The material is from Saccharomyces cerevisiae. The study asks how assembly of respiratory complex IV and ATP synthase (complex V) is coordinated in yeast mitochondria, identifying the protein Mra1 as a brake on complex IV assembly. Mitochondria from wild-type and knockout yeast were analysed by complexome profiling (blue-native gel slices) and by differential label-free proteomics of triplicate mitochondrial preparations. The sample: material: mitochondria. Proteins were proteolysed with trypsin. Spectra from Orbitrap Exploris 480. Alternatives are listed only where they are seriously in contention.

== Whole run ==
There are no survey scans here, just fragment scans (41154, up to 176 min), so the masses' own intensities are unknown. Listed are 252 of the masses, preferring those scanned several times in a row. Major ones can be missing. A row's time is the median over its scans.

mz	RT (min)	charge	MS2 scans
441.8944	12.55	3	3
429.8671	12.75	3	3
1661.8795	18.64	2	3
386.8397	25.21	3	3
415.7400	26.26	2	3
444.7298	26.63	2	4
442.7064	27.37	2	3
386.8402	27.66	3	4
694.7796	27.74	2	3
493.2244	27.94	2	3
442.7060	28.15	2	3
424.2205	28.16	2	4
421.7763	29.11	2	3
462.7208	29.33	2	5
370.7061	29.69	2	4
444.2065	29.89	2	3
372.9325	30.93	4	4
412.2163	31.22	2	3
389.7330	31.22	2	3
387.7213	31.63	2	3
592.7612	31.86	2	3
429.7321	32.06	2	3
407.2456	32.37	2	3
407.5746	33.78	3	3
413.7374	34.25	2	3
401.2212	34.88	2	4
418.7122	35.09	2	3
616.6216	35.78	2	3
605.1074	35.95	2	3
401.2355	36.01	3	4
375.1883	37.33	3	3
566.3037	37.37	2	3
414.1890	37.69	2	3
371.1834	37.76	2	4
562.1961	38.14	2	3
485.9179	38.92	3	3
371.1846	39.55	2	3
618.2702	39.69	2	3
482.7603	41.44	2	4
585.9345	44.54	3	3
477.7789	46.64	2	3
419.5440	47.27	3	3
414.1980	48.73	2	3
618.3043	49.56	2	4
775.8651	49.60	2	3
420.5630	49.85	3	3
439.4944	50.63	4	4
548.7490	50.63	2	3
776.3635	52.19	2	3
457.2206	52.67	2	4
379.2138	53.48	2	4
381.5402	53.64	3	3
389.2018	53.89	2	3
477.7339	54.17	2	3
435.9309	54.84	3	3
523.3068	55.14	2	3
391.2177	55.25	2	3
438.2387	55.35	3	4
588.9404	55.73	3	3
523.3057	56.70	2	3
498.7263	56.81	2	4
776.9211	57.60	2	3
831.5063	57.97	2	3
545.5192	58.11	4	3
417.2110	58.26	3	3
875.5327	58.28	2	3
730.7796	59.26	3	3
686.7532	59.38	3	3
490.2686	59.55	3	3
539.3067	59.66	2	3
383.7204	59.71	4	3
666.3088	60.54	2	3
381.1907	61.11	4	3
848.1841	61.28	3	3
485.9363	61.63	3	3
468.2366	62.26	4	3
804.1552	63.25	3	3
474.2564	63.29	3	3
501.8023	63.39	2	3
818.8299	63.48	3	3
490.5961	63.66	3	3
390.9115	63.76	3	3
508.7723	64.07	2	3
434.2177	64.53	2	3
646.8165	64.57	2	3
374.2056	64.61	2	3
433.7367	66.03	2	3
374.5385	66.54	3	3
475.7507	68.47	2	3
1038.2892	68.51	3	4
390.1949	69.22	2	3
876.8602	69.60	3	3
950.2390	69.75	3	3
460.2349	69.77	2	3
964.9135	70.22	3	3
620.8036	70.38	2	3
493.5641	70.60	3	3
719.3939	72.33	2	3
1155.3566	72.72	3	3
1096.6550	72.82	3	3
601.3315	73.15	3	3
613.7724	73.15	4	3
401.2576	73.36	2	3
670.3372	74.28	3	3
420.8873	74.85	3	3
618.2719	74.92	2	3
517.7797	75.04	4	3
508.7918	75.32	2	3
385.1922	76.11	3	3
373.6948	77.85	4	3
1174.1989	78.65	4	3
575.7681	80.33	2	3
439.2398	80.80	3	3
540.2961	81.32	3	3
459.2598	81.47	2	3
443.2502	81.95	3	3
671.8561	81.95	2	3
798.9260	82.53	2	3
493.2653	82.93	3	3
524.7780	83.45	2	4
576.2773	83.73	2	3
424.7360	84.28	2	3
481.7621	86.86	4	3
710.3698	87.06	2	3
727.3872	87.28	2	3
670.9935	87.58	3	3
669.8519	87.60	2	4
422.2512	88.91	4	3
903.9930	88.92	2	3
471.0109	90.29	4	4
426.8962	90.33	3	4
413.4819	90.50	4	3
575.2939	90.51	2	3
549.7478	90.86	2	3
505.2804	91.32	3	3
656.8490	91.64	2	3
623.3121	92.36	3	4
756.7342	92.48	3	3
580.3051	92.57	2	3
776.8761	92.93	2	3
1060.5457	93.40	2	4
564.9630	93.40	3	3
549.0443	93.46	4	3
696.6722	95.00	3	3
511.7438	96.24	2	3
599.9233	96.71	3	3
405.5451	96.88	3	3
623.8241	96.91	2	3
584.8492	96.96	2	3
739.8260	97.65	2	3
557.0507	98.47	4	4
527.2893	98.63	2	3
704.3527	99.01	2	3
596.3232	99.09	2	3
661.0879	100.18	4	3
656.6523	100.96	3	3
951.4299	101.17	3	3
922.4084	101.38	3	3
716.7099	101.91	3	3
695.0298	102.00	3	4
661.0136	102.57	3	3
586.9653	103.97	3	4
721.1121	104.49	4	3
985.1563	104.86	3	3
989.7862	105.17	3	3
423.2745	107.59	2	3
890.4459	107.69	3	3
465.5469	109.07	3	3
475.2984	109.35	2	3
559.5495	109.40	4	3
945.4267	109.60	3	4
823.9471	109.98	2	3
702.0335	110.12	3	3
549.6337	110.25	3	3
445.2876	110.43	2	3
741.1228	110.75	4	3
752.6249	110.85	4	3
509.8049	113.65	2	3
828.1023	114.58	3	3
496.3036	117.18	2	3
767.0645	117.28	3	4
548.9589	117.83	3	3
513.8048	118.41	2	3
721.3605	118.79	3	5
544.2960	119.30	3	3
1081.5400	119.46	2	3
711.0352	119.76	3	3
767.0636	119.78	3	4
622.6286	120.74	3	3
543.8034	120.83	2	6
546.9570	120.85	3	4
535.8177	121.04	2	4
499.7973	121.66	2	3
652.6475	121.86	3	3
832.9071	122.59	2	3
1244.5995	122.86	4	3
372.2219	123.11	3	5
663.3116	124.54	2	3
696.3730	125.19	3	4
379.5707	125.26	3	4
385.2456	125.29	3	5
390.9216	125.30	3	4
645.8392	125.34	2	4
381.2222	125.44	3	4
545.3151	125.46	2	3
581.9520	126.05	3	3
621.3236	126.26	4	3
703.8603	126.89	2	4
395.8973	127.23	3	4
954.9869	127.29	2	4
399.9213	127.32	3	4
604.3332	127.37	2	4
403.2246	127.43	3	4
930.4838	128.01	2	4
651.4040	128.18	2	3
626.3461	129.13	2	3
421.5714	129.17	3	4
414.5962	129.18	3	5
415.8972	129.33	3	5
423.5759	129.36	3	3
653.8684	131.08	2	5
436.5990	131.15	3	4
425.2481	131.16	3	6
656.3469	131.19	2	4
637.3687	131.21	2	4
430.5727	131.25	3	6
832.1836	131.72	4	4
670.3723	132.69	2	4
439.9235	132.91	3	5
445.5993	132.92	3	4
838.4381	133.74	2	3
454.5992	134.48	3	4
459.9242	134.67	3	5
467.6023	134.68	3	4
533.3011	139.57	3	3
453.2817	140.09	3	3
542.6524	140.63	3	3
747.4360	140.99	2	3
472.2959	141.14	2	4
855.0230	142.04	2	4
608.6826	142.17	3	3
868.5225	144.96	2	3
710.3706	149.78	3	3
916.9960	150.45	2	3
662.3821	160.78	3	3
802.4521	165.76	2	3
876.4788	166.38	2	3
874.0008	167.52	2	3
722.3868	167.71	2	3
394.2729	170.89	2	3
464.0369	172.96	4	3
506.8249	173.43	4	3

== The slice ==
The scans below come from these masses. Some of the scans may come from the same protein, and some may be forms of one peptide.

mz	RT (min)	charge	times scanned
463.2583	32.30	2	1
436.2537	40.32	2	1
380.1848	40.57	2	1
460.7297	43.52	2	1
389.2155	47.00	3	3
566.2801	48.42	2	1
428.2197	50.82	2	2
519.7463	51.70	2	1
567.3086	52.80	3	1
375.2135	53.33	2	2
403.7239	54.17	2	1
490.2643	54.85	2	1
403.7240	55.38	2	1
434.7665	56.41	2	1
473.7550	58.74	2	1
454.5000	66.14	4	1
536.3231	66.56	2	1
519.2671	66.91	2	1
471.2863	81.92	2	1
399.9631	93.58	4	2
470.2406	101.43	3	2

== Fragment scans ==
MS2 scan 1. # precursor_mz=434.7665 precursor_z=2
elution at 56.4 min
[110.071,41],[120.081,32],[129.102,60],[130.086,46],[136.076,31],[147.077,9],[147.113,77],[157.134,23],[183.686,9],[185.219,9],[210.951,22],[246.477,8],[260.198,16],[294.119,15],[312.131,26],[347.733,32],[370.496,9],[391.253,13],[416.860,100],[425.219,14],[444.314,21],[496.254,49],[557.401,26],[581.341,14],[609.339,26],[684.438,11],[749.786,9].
Identified fragments: imm H (110.071); y1-H2O (129.102); y1-NH3 (130.086); a2 (147.077); y1 (147.113); y2 (260.198); b3-H2O (294.119); b3 (312.131); y6²⁺ (347.733); y7²⁺ (391.253); b4 (425.219); y4 (444.314); b5 (496.254); y5 (557.401); a6 (581.341); b6 (609.339)
Best hit: SSHIALLK 99%
Source protein: Large ribosomal subunit protein uL2m (RML2, P32611)

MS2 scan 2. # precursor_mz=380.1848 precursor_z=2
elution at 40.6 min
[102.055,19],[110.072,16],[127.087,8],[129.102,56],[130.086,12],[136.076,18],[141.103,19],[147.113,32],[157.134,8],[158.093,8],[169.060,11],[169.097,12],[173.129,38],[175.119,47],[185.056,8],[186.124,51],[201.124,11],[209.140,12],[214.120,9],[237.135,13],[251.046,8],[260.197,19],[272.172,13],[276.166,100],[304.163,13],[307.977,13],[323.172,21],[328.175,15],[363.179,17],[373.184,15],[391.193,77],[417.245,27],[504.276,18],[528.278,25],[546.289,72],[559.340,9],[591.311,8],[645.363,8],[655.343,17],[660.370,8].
Identified fragments: y1-NH3 (158.093); b2 (169.060); y1 (175.119); y2 (276.166); y3-H2O (373.184); y3 (391.193); y4 (504.276); y5 (591.311)
Best hit: (-17.03)-QGSLDTR 99%
Source protein: ADP,ATP carrier protein 1 (AAC1, P04710)

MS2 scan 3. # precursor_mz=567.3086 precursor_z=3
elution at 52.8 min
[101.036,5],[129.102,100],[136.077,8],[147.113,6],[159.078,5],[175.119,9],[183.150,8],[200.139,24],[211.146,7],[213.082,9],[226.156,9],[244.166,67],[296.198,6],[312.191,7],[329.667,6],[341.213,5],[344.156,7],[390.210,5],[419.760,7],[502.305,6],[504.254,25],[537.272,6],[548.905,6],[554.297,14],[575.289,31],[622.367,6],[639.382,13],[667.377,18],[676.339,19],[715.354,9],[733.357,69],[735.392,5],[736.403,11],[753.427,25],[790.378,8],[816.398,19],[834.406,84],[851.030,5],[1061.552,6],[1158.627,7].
Identified fragments: int TG (159.078); y1 (175.119); int PL-CO (183.150); b2 (200.139); int PL (211.146); int KP (226.156); int PLT (312.191); y6-H2O²⁺ (329.667); int TQN (344.156); y3 (390.210); y4 (504.254); int PLTQN (554.297); y5 (575.289); b6 (639.382); int PLTQNI (667.377); y6 (676.339); y7-H2O (715.354); y7 (733.357); b7-NH3 (736.403); b7 (753.427); y8-H2O (816.398); y8 (834.406)
Best hit: AKPLTQNITGTANTNR 99%
Source protein: Large ribosomal subunit protein uL14m (MRPL38, P35996)

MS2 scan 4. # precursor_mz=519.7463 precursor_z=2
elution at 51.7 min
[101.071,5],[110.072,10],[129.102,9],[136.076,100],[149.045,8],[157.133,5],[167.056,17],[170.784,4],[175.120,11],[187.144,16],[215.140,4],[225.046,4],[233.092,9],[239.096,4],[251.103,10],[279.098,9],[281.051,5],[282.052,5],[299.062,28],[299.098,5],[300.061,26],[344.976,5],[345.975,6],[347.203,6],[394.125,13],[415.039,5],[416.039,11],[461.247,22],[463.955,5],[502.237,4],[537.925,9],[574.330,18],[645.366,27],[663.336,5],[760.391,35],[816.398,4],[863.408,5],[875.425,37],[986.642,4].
Identified fragments: imm Y (136.076); y1 (175.120); a2 (251.103); b2 (279.098); y3 (347.203); b3 (394.125); y4 (461.247); y5 (574.330); y6 (645.366); y7 (760.391); y8 (875.425)
Best hit: YDDALNATR 99%
Source protein: Heat shock protein 60, mitochondrial (HSP60, P19882)

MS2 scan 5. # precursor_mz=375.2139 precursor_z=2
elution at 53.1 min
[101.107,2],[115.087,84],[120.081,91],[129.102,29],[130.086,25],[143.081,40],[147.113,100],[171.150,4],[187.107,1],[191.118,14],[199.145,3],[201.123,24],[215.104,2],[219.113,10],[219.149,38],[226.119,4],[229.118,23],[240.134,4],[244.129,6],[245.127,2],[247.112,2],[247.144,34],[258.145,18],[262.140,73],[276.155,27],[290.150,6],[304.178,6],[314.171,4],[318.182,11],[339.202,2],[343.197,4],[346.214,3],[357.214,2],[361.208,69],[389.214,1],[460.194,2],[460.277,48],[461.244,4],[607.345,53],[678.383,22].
Identified fragments: imm K (101.107); a2 (115.087); imm F (120.081); y1-H2O (129.102); y1-NH3 (130.086); b2 (143.081); y1 (147.113); int VV-CO (171.150); int VD-CO (187.107); int AF-CO (191.118); int VV (199.145); int VD (215.104); int AF (219.113); int FV-CO (219.149); y2-H2O (244.129); int FV (247.144); y2 (262.140); b3 (290.150); y5²⁺ (304.178); int VVD (314.171); int AFV (318.182); y3-H2O (343.197); int FVV (346.214); y3 (361.208); y4 (460.277); y5 (607.345); y6 (678.383)
Best hit: AAFVVDK 99%
Source protein: Prohibitin-2 (PHB2, P50085)

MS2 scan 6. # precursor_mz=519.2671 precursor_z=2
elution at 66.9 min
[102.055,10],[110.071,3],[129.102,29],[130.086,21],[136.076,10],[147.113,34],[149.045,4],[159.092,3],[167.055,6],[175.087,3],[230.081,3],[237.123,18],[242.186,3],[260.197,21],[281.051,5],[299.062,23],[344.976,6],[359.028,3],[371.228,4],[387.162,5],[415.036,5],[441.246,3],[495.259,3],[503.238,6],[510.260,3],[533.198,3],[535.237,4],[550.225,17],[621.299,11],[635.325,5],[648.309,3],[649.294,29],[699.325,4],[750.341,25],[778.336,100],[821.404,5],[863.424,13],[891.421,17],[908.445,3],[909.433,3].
Identified fragments: imm E (102.055); y1-H2O (129.102); y1-NH3 (130.086); imm Y (136.076); y1 (147.113); y2-H2O (242.186); y2 (260.197); y3-H2O (371.228); b3 (387.162); p-H2O²⁺ (510.260); b4-NH3 (533.198); b4 (550.225); a5 (621.299); b5 (649.294); a6 (750.341); b6 (778.336); a7 (863.424); b7 (891.421)
Best hit: (+27.99)-SRDYVELK 80%
Source protein: Prohibitin-2 (PHB2, P50085), if the peptide is right

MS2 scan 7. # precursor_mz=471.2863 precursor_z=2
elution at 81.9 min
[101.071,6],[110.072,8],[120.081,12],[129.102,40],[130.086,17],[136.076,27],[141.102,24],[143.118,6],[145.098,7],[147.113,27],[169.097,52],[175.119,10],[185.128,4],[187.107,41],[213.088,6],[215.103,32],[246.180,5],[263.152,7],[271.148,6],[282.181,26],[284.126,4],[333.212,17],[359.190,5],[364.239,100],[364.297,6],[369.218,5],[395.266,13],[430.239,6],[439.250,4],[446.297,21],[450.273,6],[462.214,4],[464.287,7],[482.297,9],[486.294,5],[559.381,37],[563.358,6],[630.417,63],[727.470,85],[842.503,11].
Identified fragments: y1-H2O (129.102); y1-NH3 (130.086); int PA-CO (141.102); y1 (147.113); int PA (169.097); int AI (185.128); a2 (187.107); int DP (213.088); b2 (215.103); y2 (246.180); int PAI (282.181); int DPA (284.126); y3 (333.212); y7²⁺ (364.239); int PAIL (395.266); y4 (446.297); int PAILS (482.297); y5 (559.381); y6 (630.417); y7 (727.470); y8 (842.503)
Best hit: VDPAILSVK 99%
Source protein: Large ribosomal subunit protein uL2m (RML2, P32611)

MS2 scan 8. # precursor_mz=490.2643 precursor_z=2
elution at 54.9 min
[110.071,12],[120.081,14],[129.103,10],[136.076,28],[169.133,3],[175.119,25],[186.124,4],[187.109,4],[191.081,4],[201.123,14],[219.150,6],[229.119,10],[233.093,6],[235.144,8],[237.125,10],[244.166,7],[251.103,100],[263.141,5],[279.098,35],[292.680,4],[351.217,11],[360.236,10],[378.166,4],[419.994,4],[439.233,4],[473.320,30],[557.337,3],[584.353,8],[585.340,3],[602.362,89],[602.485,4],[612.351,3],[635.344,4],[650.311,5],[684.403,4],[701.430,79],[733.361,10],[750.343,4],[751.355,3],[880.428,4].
Identified fragments: imm Y (136.076); y1 (175.119); int VE-CO (201.123); int VE (229.119); int YV-CO (235.144); a2 (251.103); int YV (263.141); b2 (279.098); y4-H2O²⁺ (292.680); y5²⁺ (351.217); y2 (360.236); b3 (378.166); y3 (473.320); y4-H2O (584.353); y4-NH3 (585.340); y4 (602.362); y5-NH3 (684.403); y5 (701.430)
Best hit: DYVELK(+57.02)R 90%
Source protein: Prohibitin-2 (PHB2, P50085)

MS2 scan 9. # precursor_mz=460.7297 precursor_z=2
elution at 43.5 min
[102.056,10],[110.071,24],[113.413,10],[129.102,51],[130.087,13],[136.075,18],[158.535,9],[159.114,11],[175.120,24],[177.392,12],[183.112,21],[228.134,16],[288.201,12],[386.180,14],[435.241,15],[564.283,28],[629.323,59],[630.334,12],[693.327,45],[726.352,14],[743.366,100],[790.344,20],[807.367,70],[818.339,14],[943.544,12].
Identified fragments: imm E (102.056); y1 (175.120); b2 (228.134); y2 (288.201); y3 (435.241); y4 (564.283); y5-CH4SO (629.323); y5 (693.327); y6-NH3 (790.344); y6 (807.367)
Best hit: INEEM(+15.99)IR 99%
Source protein: J domain-containing protein 1 (JID1, Q12350)

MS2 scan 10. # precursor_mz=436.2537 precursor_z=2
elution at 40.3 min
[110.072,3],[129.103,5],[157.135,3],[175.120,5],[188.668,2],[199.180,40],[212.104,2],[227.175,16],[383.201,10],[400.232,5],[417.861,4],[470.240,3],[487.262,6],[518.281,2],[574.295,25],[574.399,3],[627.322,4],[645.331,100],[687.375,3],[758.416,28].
Identified fragments: a2 (199.180); int PN (212.104); b2 (227.175); y3-NH3 (383.201); y3 (400.232); y4-NH3 (470.240); y4 (487.262); y5 (574.295); y6-H2O (627.322); y6 (645.331); y7 (758.416)
Best hit: ILASSPNR(+14.02) 45%
Source protein: Prohibitin-2 (PHB2, P50085), if the peptide is right

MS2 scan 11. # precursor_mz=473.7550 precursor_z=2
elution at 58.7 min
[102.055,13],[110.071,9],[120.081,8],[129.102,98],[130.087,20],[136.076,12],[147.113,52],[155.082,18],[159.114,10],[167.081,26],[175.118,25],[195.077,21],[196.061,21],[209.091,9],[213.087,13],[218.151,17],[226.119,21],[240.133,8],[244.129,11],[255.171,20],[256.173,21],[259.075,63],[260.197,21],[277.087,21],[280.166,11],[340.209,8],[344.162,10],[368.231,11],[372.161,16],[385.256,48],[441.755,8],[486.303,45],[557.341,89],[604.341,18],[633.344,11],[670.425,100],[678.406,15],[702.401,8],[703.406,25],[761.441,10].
Identified fragments: a1 (102.055); y1 (175.118); b2-CH4SO (213.087); b2-H2O (259.075); b2 (277.087); y3-NH3 (368.231); b3-H2O (372.161); y3 (385.256); p-CH4SO²⁺ (441.755); y4 (486.303); y5 (557.341); y6 (670.425)
Best hit: EM(+15.99)IATPIR 99%
Source protein: Isoform 2 of Alpha-ketoglutarate dehydrogenase subunit 4, mitochondrial (YMR31, P19955-2)

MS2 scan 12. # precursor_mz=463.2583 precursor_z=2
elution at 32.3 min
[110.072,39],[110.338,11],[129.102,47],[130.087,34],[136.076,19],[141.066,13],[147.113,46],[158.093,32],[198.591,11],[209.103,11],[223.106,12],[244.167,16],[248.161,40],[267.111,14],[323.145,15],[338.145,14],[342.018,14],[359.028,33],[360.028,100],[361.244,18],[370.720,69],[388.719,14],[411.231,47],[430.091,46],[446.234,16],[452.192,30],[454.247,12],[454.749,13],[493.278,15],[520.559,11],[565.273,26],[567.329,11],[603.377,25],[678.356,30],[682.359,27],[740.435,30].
Identified fragments: imm H (110.072); y1-H2O (129.102); y1-NH3 (130.087); y1 (147.113); a2 (158.093); int AH (209.103); y2 (248.161); int HE (267.111); b3 (323.145); int AHE (338.145); y3 (361.244); y6²⁺ (370.720); b4 (452.192); p-H2O²⁺ (454.247); p-NH3²⁺ (454.749); int HEIL (493.278); b5 (565.273); y5 (603.377); b6 (678.356); y6 (740.435)
Best hit: NAHEILTK 99%
Source protein: UPF0674 endoplasmic reticulum membrane protein YNR021W (YNR021W, P53723)

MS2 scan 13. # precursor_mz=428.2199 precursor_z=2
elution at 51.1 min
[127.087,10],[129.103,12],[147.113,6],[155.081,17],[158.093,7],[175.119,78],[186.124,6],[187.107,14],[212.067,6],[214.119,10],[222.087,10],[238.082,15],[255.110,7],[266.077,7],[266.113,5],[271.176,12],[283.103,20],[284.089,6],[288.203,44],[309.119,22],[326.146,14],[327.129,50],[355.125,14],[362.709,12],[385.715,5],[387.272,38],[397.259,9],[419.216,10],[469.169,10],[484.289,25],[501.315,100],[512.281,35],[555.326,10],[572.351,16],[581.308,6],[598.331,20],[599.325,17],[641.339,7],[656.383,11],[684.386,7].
Identified fragments: y1-NH3 (158.093); y1 (175.119); a3 (327.129); b3 (355.125); y3 (387.272); p-H2O²⁺ (419.216); b4 (469.169); y4-NH3 (484.289); y4 (501.315)
Best hit: (+27.99)-NDPNIVR 60% / (+27.99)-NPDNIVR 10% / (+27.99)-NDPNVIR 5%
Source protein: Putative serine/threonine-protein kinase YPL150W (YPL150W, Q12152), if the peptide is right

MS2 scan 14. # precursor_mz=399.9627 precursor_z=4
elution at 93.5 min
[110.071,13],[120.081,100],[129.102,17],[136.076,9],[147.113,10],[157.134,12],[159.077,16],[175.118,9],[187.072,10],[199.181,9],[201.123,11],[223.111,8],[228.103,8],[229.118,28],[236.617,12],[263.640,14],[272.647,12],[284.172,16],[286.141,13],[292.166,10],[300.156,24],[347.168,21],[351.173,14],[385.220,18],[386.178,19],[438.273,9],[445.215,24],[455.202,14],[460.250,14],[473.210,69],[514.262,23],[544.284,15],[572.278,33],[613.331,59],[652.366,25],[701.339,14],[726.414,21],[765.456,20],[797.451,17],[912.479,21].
Identified fragments: imm H (110.071); y1-H2O (129.102); y1 (147.113); int DA-CO (159.077); int DA (187.072); int ID-CO (201.123); b4-H2O²⁺ (228.103); int ID (229.118); y2 (284.172); int IDA (300.156); y3 (385.220); b3 (386.178); a4 (445.215); b4-H2O (455.202); b4 (473.210); y4 (514.262); a5 (544.284); b5 (572.278); y5 (613.331); y6 (726.414); y7 (797.451); y8 (912.479)
Best hit: DRNSVIDAIVETHK 99%
Source protein: ATP synthase subunit 5, mitochondrial (ATP5, P09457)

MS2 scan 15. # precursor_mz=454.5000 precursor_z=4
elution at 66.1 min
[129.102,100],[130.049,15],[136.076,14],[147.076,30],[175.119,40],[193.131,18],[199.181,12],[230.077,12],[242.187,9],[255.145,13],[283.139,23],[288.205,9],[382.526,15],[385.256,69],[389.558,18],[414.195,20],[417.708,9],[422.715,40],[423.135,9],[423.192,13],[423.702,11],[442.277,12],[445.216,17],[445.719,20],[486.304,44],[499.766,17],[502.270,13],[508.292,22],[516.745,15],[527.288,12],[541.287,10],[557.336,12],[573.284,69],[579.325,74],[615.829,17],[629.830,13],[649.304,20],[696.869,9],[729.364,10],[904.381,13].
Relative to scan 11, the neutral mass is about 868.48 Da heavier. Recurring here: that scan's y1, y3, y4 and y5.
Identified fragments: y1 (175.119); y3²⁺ (193.131); b2 (242.187); y2 (288.205); b9³⁺ (382.526); y3 (385.256); y4 (486.304); b8²⁺ (499.766); y5 (557.336); b9²⁺ (573.284); b10²⁺ (629.830); y12-NH3²⁺ (729.364)
Best hit: IKVQEDREM(+15.99)IATPIR 99%
Source protein: Isoform 2 of Alpha-ketoglutarate dehydrogenase subunit 4, mitochondrial (YMR31, P19955-2)

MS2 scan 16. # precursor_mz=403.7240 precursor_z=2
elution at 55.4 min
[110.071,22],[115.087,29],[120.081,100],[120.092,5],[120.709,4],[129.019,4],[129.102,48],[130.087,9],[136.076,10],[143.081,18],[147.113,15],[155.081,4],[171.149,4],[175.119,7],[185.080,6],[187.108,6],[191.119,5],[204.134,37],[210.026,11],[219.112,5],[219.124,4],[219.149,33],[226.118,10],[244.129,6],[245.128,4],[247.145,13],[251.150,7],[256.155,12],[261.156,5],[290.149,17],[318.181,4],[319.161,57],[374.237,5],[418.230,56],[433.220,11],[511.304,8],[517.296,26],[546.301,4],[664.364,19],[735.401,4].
Compared with scan 5, this peptide measures about 57.02 Da heavier. Recurring here: scan 5's b2, b3 and y1. Moved by the same mass: that scan's y2 to 319.161, y3 to 418.230, y4 to 517.296, y5 to 664.364, y6 to 735.401.
Identified fragments: a2 (115.087); imm F (120.081); y1-H2O (129.102); y1-NH3 (130.087); b2 (143.081); y1 (147.113); int AF-CO (191.119); int AF (219.112); int FV-CO (219.149); int FV (247.145); b3 (290.149); int AFV (318.181); y2 (319.161); y3 (418.230); y4 (517.296); y5 (664.364); y6 (735.401)
Best hit: AAFVVD(+57.02)K 65% / AAFVVDK(+57.02) 5%
Source protein: Prohibitin-2 (PHB2, P50085), if the peptide is right

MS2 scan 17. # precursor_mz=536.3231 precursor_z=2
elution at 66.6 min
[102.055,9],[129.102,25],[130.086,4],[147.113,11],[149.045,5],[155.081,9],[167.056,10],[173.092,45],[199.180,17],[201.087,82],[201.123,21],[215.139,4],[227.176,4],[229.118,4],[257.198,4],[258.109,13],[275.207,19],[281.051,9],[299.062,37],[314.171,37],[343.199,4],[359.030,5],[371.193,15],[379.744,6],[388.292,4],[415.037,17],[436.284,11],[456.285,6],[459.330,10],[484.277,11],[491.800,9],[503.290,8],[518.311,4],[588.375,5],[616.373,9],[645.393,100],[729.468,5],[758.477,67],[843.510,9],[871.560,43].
Identified fragments: imm E (102.055); y1-H2O (129.102); y1-NH3 (130.086); y1 (147.113); a2 (173.092); int LI-CO (199.180); b2 (201.087); int LI (227.176); y2-H2O (257.198); int GEA (258.109); y2 (275.207); b3 (314.171); int IGEA (371.193); y7²⁺ (379.744); y3 (388.292); y8²⁺ (436.284); y4 (459.330); b5 (484.277); y9-H2O²⁺ (491.800); y5 (588.375); y6 (645.393); y7 (758.477); y8 (871.560)
Best hit: AELIGEAIKK 99%
Source protein: Prohibitin-2 (PHB2, P50085)

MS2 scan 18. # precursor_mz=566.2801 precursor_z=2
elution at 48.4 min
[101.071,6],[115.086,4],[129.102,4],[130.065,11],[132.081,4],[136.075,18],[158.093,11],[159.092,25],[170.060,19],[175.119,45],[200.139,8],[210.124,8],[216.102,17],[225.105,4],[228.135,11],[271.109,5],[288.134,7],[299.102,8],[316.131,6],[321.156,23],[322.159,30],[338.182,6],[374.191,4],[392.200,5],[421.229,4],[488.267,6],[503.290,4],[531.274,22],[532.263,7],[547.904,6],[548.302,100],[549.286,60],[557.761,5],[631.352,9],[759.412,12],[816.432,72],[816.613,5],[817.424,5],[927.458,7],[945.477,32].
Identified fragments: imm Q (101.071); y1-NH3 (158.093); imm W (159.092); y1 (175.119); a2 (288.134); b2 (316.131); y4 (503.290); y5 (631.352); y7 (759.412); y8 (816.432); y9-H2O (927.458); y9 (945.477)
Best hit: WEGGAQTVQR 99%
Source protein: Large ribosomal subunit protein uL2m (RML2, P32611)

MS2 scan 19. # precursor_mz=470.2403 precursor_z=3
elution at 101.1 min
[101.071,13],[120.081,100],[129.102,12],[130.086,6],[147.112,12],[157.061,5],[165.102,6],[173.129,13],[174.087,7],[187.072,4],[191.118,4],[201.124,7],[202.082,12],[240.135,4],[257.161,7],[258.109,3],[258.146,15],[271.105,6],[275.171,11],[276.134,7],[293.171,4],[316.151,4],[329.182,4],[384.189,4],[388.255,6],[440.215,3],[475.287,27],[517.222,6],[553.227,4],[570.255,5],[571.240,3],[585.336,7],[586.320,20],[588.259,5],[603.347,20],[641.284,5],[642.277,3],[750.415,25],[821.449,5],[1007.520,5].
Identified fragments: imm Q (101.071); imm F (120.081); y1-H2O (129.102); y1-NH3 (130.086); y1 (147.112); int SI-CO (173.129); a2 (174.087); int DA (187.072); int SI (201.124); b2 (202.082); y2-H2O (257.161); int DAA (258.109); y2-NH3 (258.146); b3-H2O (271.105); y2 (275.171); int FQ (276.134); y5-H2O²⁺ (293.171); int SID (316.151); int QSL (329.182); b4-H2O (384.189); y3 (388.255); y4 (475.287); b5 (517.222); b6-H2O (570.255); b6-NH3 (571.240); y5-H2O (585.336); y5-NH3 (586.320); b6 (588.259); y5 (603.347); b7-H2O (641.284); b7-NH3 (642.277); y6 (750.415); y7 (821.449); y9 (1007.520)
Best hit: NSSIDAAFQSLQK 99%
Source protein: ATP synthase subunit 5, mitochondrial (ATP5, P09457)

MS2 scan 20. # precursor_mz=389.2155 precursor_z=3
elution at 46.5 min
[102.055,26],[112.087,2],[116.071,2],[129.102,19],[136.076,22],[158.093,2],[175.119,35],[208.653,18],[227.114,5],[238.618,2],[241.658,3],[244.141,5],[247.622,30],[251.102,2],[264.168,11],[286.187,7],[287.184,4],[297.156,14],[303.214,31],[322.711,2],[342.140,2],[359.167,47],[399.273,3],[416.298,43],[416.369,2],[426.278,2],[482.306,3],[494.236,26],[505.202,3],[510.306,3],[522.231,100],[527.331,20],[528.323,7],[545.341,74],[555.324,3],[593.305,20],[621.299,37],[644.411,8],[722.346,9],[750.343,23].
Identified fragments: imm E (102.055); imm R-NH3 (112.087); imm Y (136.076); y1-NH3 (158.093); y1 (175.119); y3²⁺ (208.653); b2-NH3 (227.114); b2 (244.141); y4-H2O²⁺ (264.168); y2-NH3 (286.187); y2 (303.214); y5²⁺ (322.711); b3-NH3 (342.140); b3 (359.167); y3-NH3 (399.273); y3 (416.298); a4 (494.236); b4-NH3 (505.202); b4 (522.231); y4-H2O (527.331); y4 (545.341); a5 (593.305); b5 (621.299); y5 (644.411); a6 (722.346); b6 (750.343)
Best hit: SRDYVELKR 99%
Source protein: Prohibitin-2 (PHB2, P50085)

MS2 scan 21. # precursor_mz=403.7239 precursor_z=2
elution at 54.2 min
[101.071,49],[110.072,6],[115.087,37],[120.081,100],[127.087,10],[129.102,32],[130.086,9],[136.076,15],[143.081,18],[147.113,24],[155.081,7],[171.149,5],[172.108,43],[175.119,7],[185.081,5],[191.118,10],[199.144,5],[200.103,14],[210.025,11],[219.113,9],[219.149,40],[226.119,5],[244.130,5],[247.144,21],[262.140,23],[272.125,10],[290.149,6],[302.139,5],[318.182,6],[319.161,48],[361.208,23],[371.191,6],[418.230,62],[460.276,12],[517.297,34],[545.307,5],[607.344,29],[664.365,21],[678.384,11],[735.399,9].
Identified fragments: a1 (101.071); imm F (120.081); y1-H2O (129.102); y1-NH3 (130.086); y1 (147.113); int VV-CO (171.149); a2 (172.108); int AF-CO (191.118); int VV (199.144); b2 (200.103); int AF (219.113); int FV-CO (219.149); y2-H2O (244.130); int FV (247.144); y2 (262.140); int AFV (318.182); y3 (361.208); y4 (460.276); b5 (545.307); y5 (607.344); y6 (678.384)
Best hit: (+57.02)-AAFVVDK 45% / AAFVVD(+57.02)K 20%
Source protein: Prohibitin-2 (PHB2, P50085), if the peptide is right

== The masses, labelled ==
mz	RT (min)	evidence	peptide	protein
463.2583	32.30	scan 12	NAHEILTK	YNR021W
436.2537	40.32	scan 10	ILASSPNR(+14.02) (only a guess)	PHB2, if the peptide is right
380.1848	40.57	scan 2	(-17.03)-QGSLDTR	AAC1
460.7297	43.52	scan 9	INEEM(+15.99)IR	JID1
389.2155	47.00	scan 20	SRDYVELKR	PHB2
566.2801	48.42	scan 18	WEGGAQTVQR	RML2
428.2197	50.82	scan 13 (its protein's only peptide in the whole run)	(+27.99)-NDPNIVR (uncertain)	YPL150W, if the peptide is right (rests on one peptide)
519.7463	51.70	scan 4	YDDALNATR	HSP60
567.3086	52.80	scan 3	AKPLTQNITGTANTNR	MRPL38
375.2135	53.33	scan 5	AAFVVDK	PHB2
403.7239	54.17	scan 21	(+57.02)-AAFVVDK (only a guess)	PHB2, if the peptide is right
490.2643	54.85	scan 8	DYVELK(+57.02)R	PHB2
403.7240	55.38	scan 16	AAFVVD(+57.02)K (uncertain)	PHB2, if the peptide is right
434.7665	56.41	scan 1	SSHIALLK	RML2
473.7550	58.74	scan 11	EM(+15.99)IATPIR	YMR31
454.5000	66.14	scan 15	IKVQEDREM(+15.99)IATPIR	YMR31
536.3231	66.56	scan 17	AELIGEAIKK	PHB2
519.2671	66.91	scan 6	(+27.99)-SRDYVELK (uncertain)	PHB2, if the peptide is right
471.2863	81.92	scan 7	VDPAILSVK	RML2
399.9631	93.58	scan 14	DRNSVIDAIVETHK	ATP5
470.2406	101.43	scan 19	NSSIDAAFQSLQK	ATP5

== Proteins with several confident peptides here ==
- Scans 1, 7 and 18: 3 peptides of Large ribosomal subunit protein uL2m (RML2, P32611). These scans cover residues 160-169, 177-184 and 225-233 of its 393 residues.
- Scans 5, 8, 17 and 20: 4 peptides of Prohibitin-2 (PHB2, P50085). These scans cover residues 227-233 and 252-270 of its 310 residues. Scans 6, 10, 16 and 21 may belong here too.
- Scans 11 and 15: 2 peptides of Isoform 2 of Alpha-ketoglutarate dehydrogenase subunit 4, mitochondrial (YMR31, P19955-2). These scans cover residues 23-37 of its 153 residues.
- Scans 14 and 19: 2 peptides of ATP synthase subunit 5, mitochondrial (ATP5, P09457). These scans cover residues 47-59 and 83-96 of its 212 residues.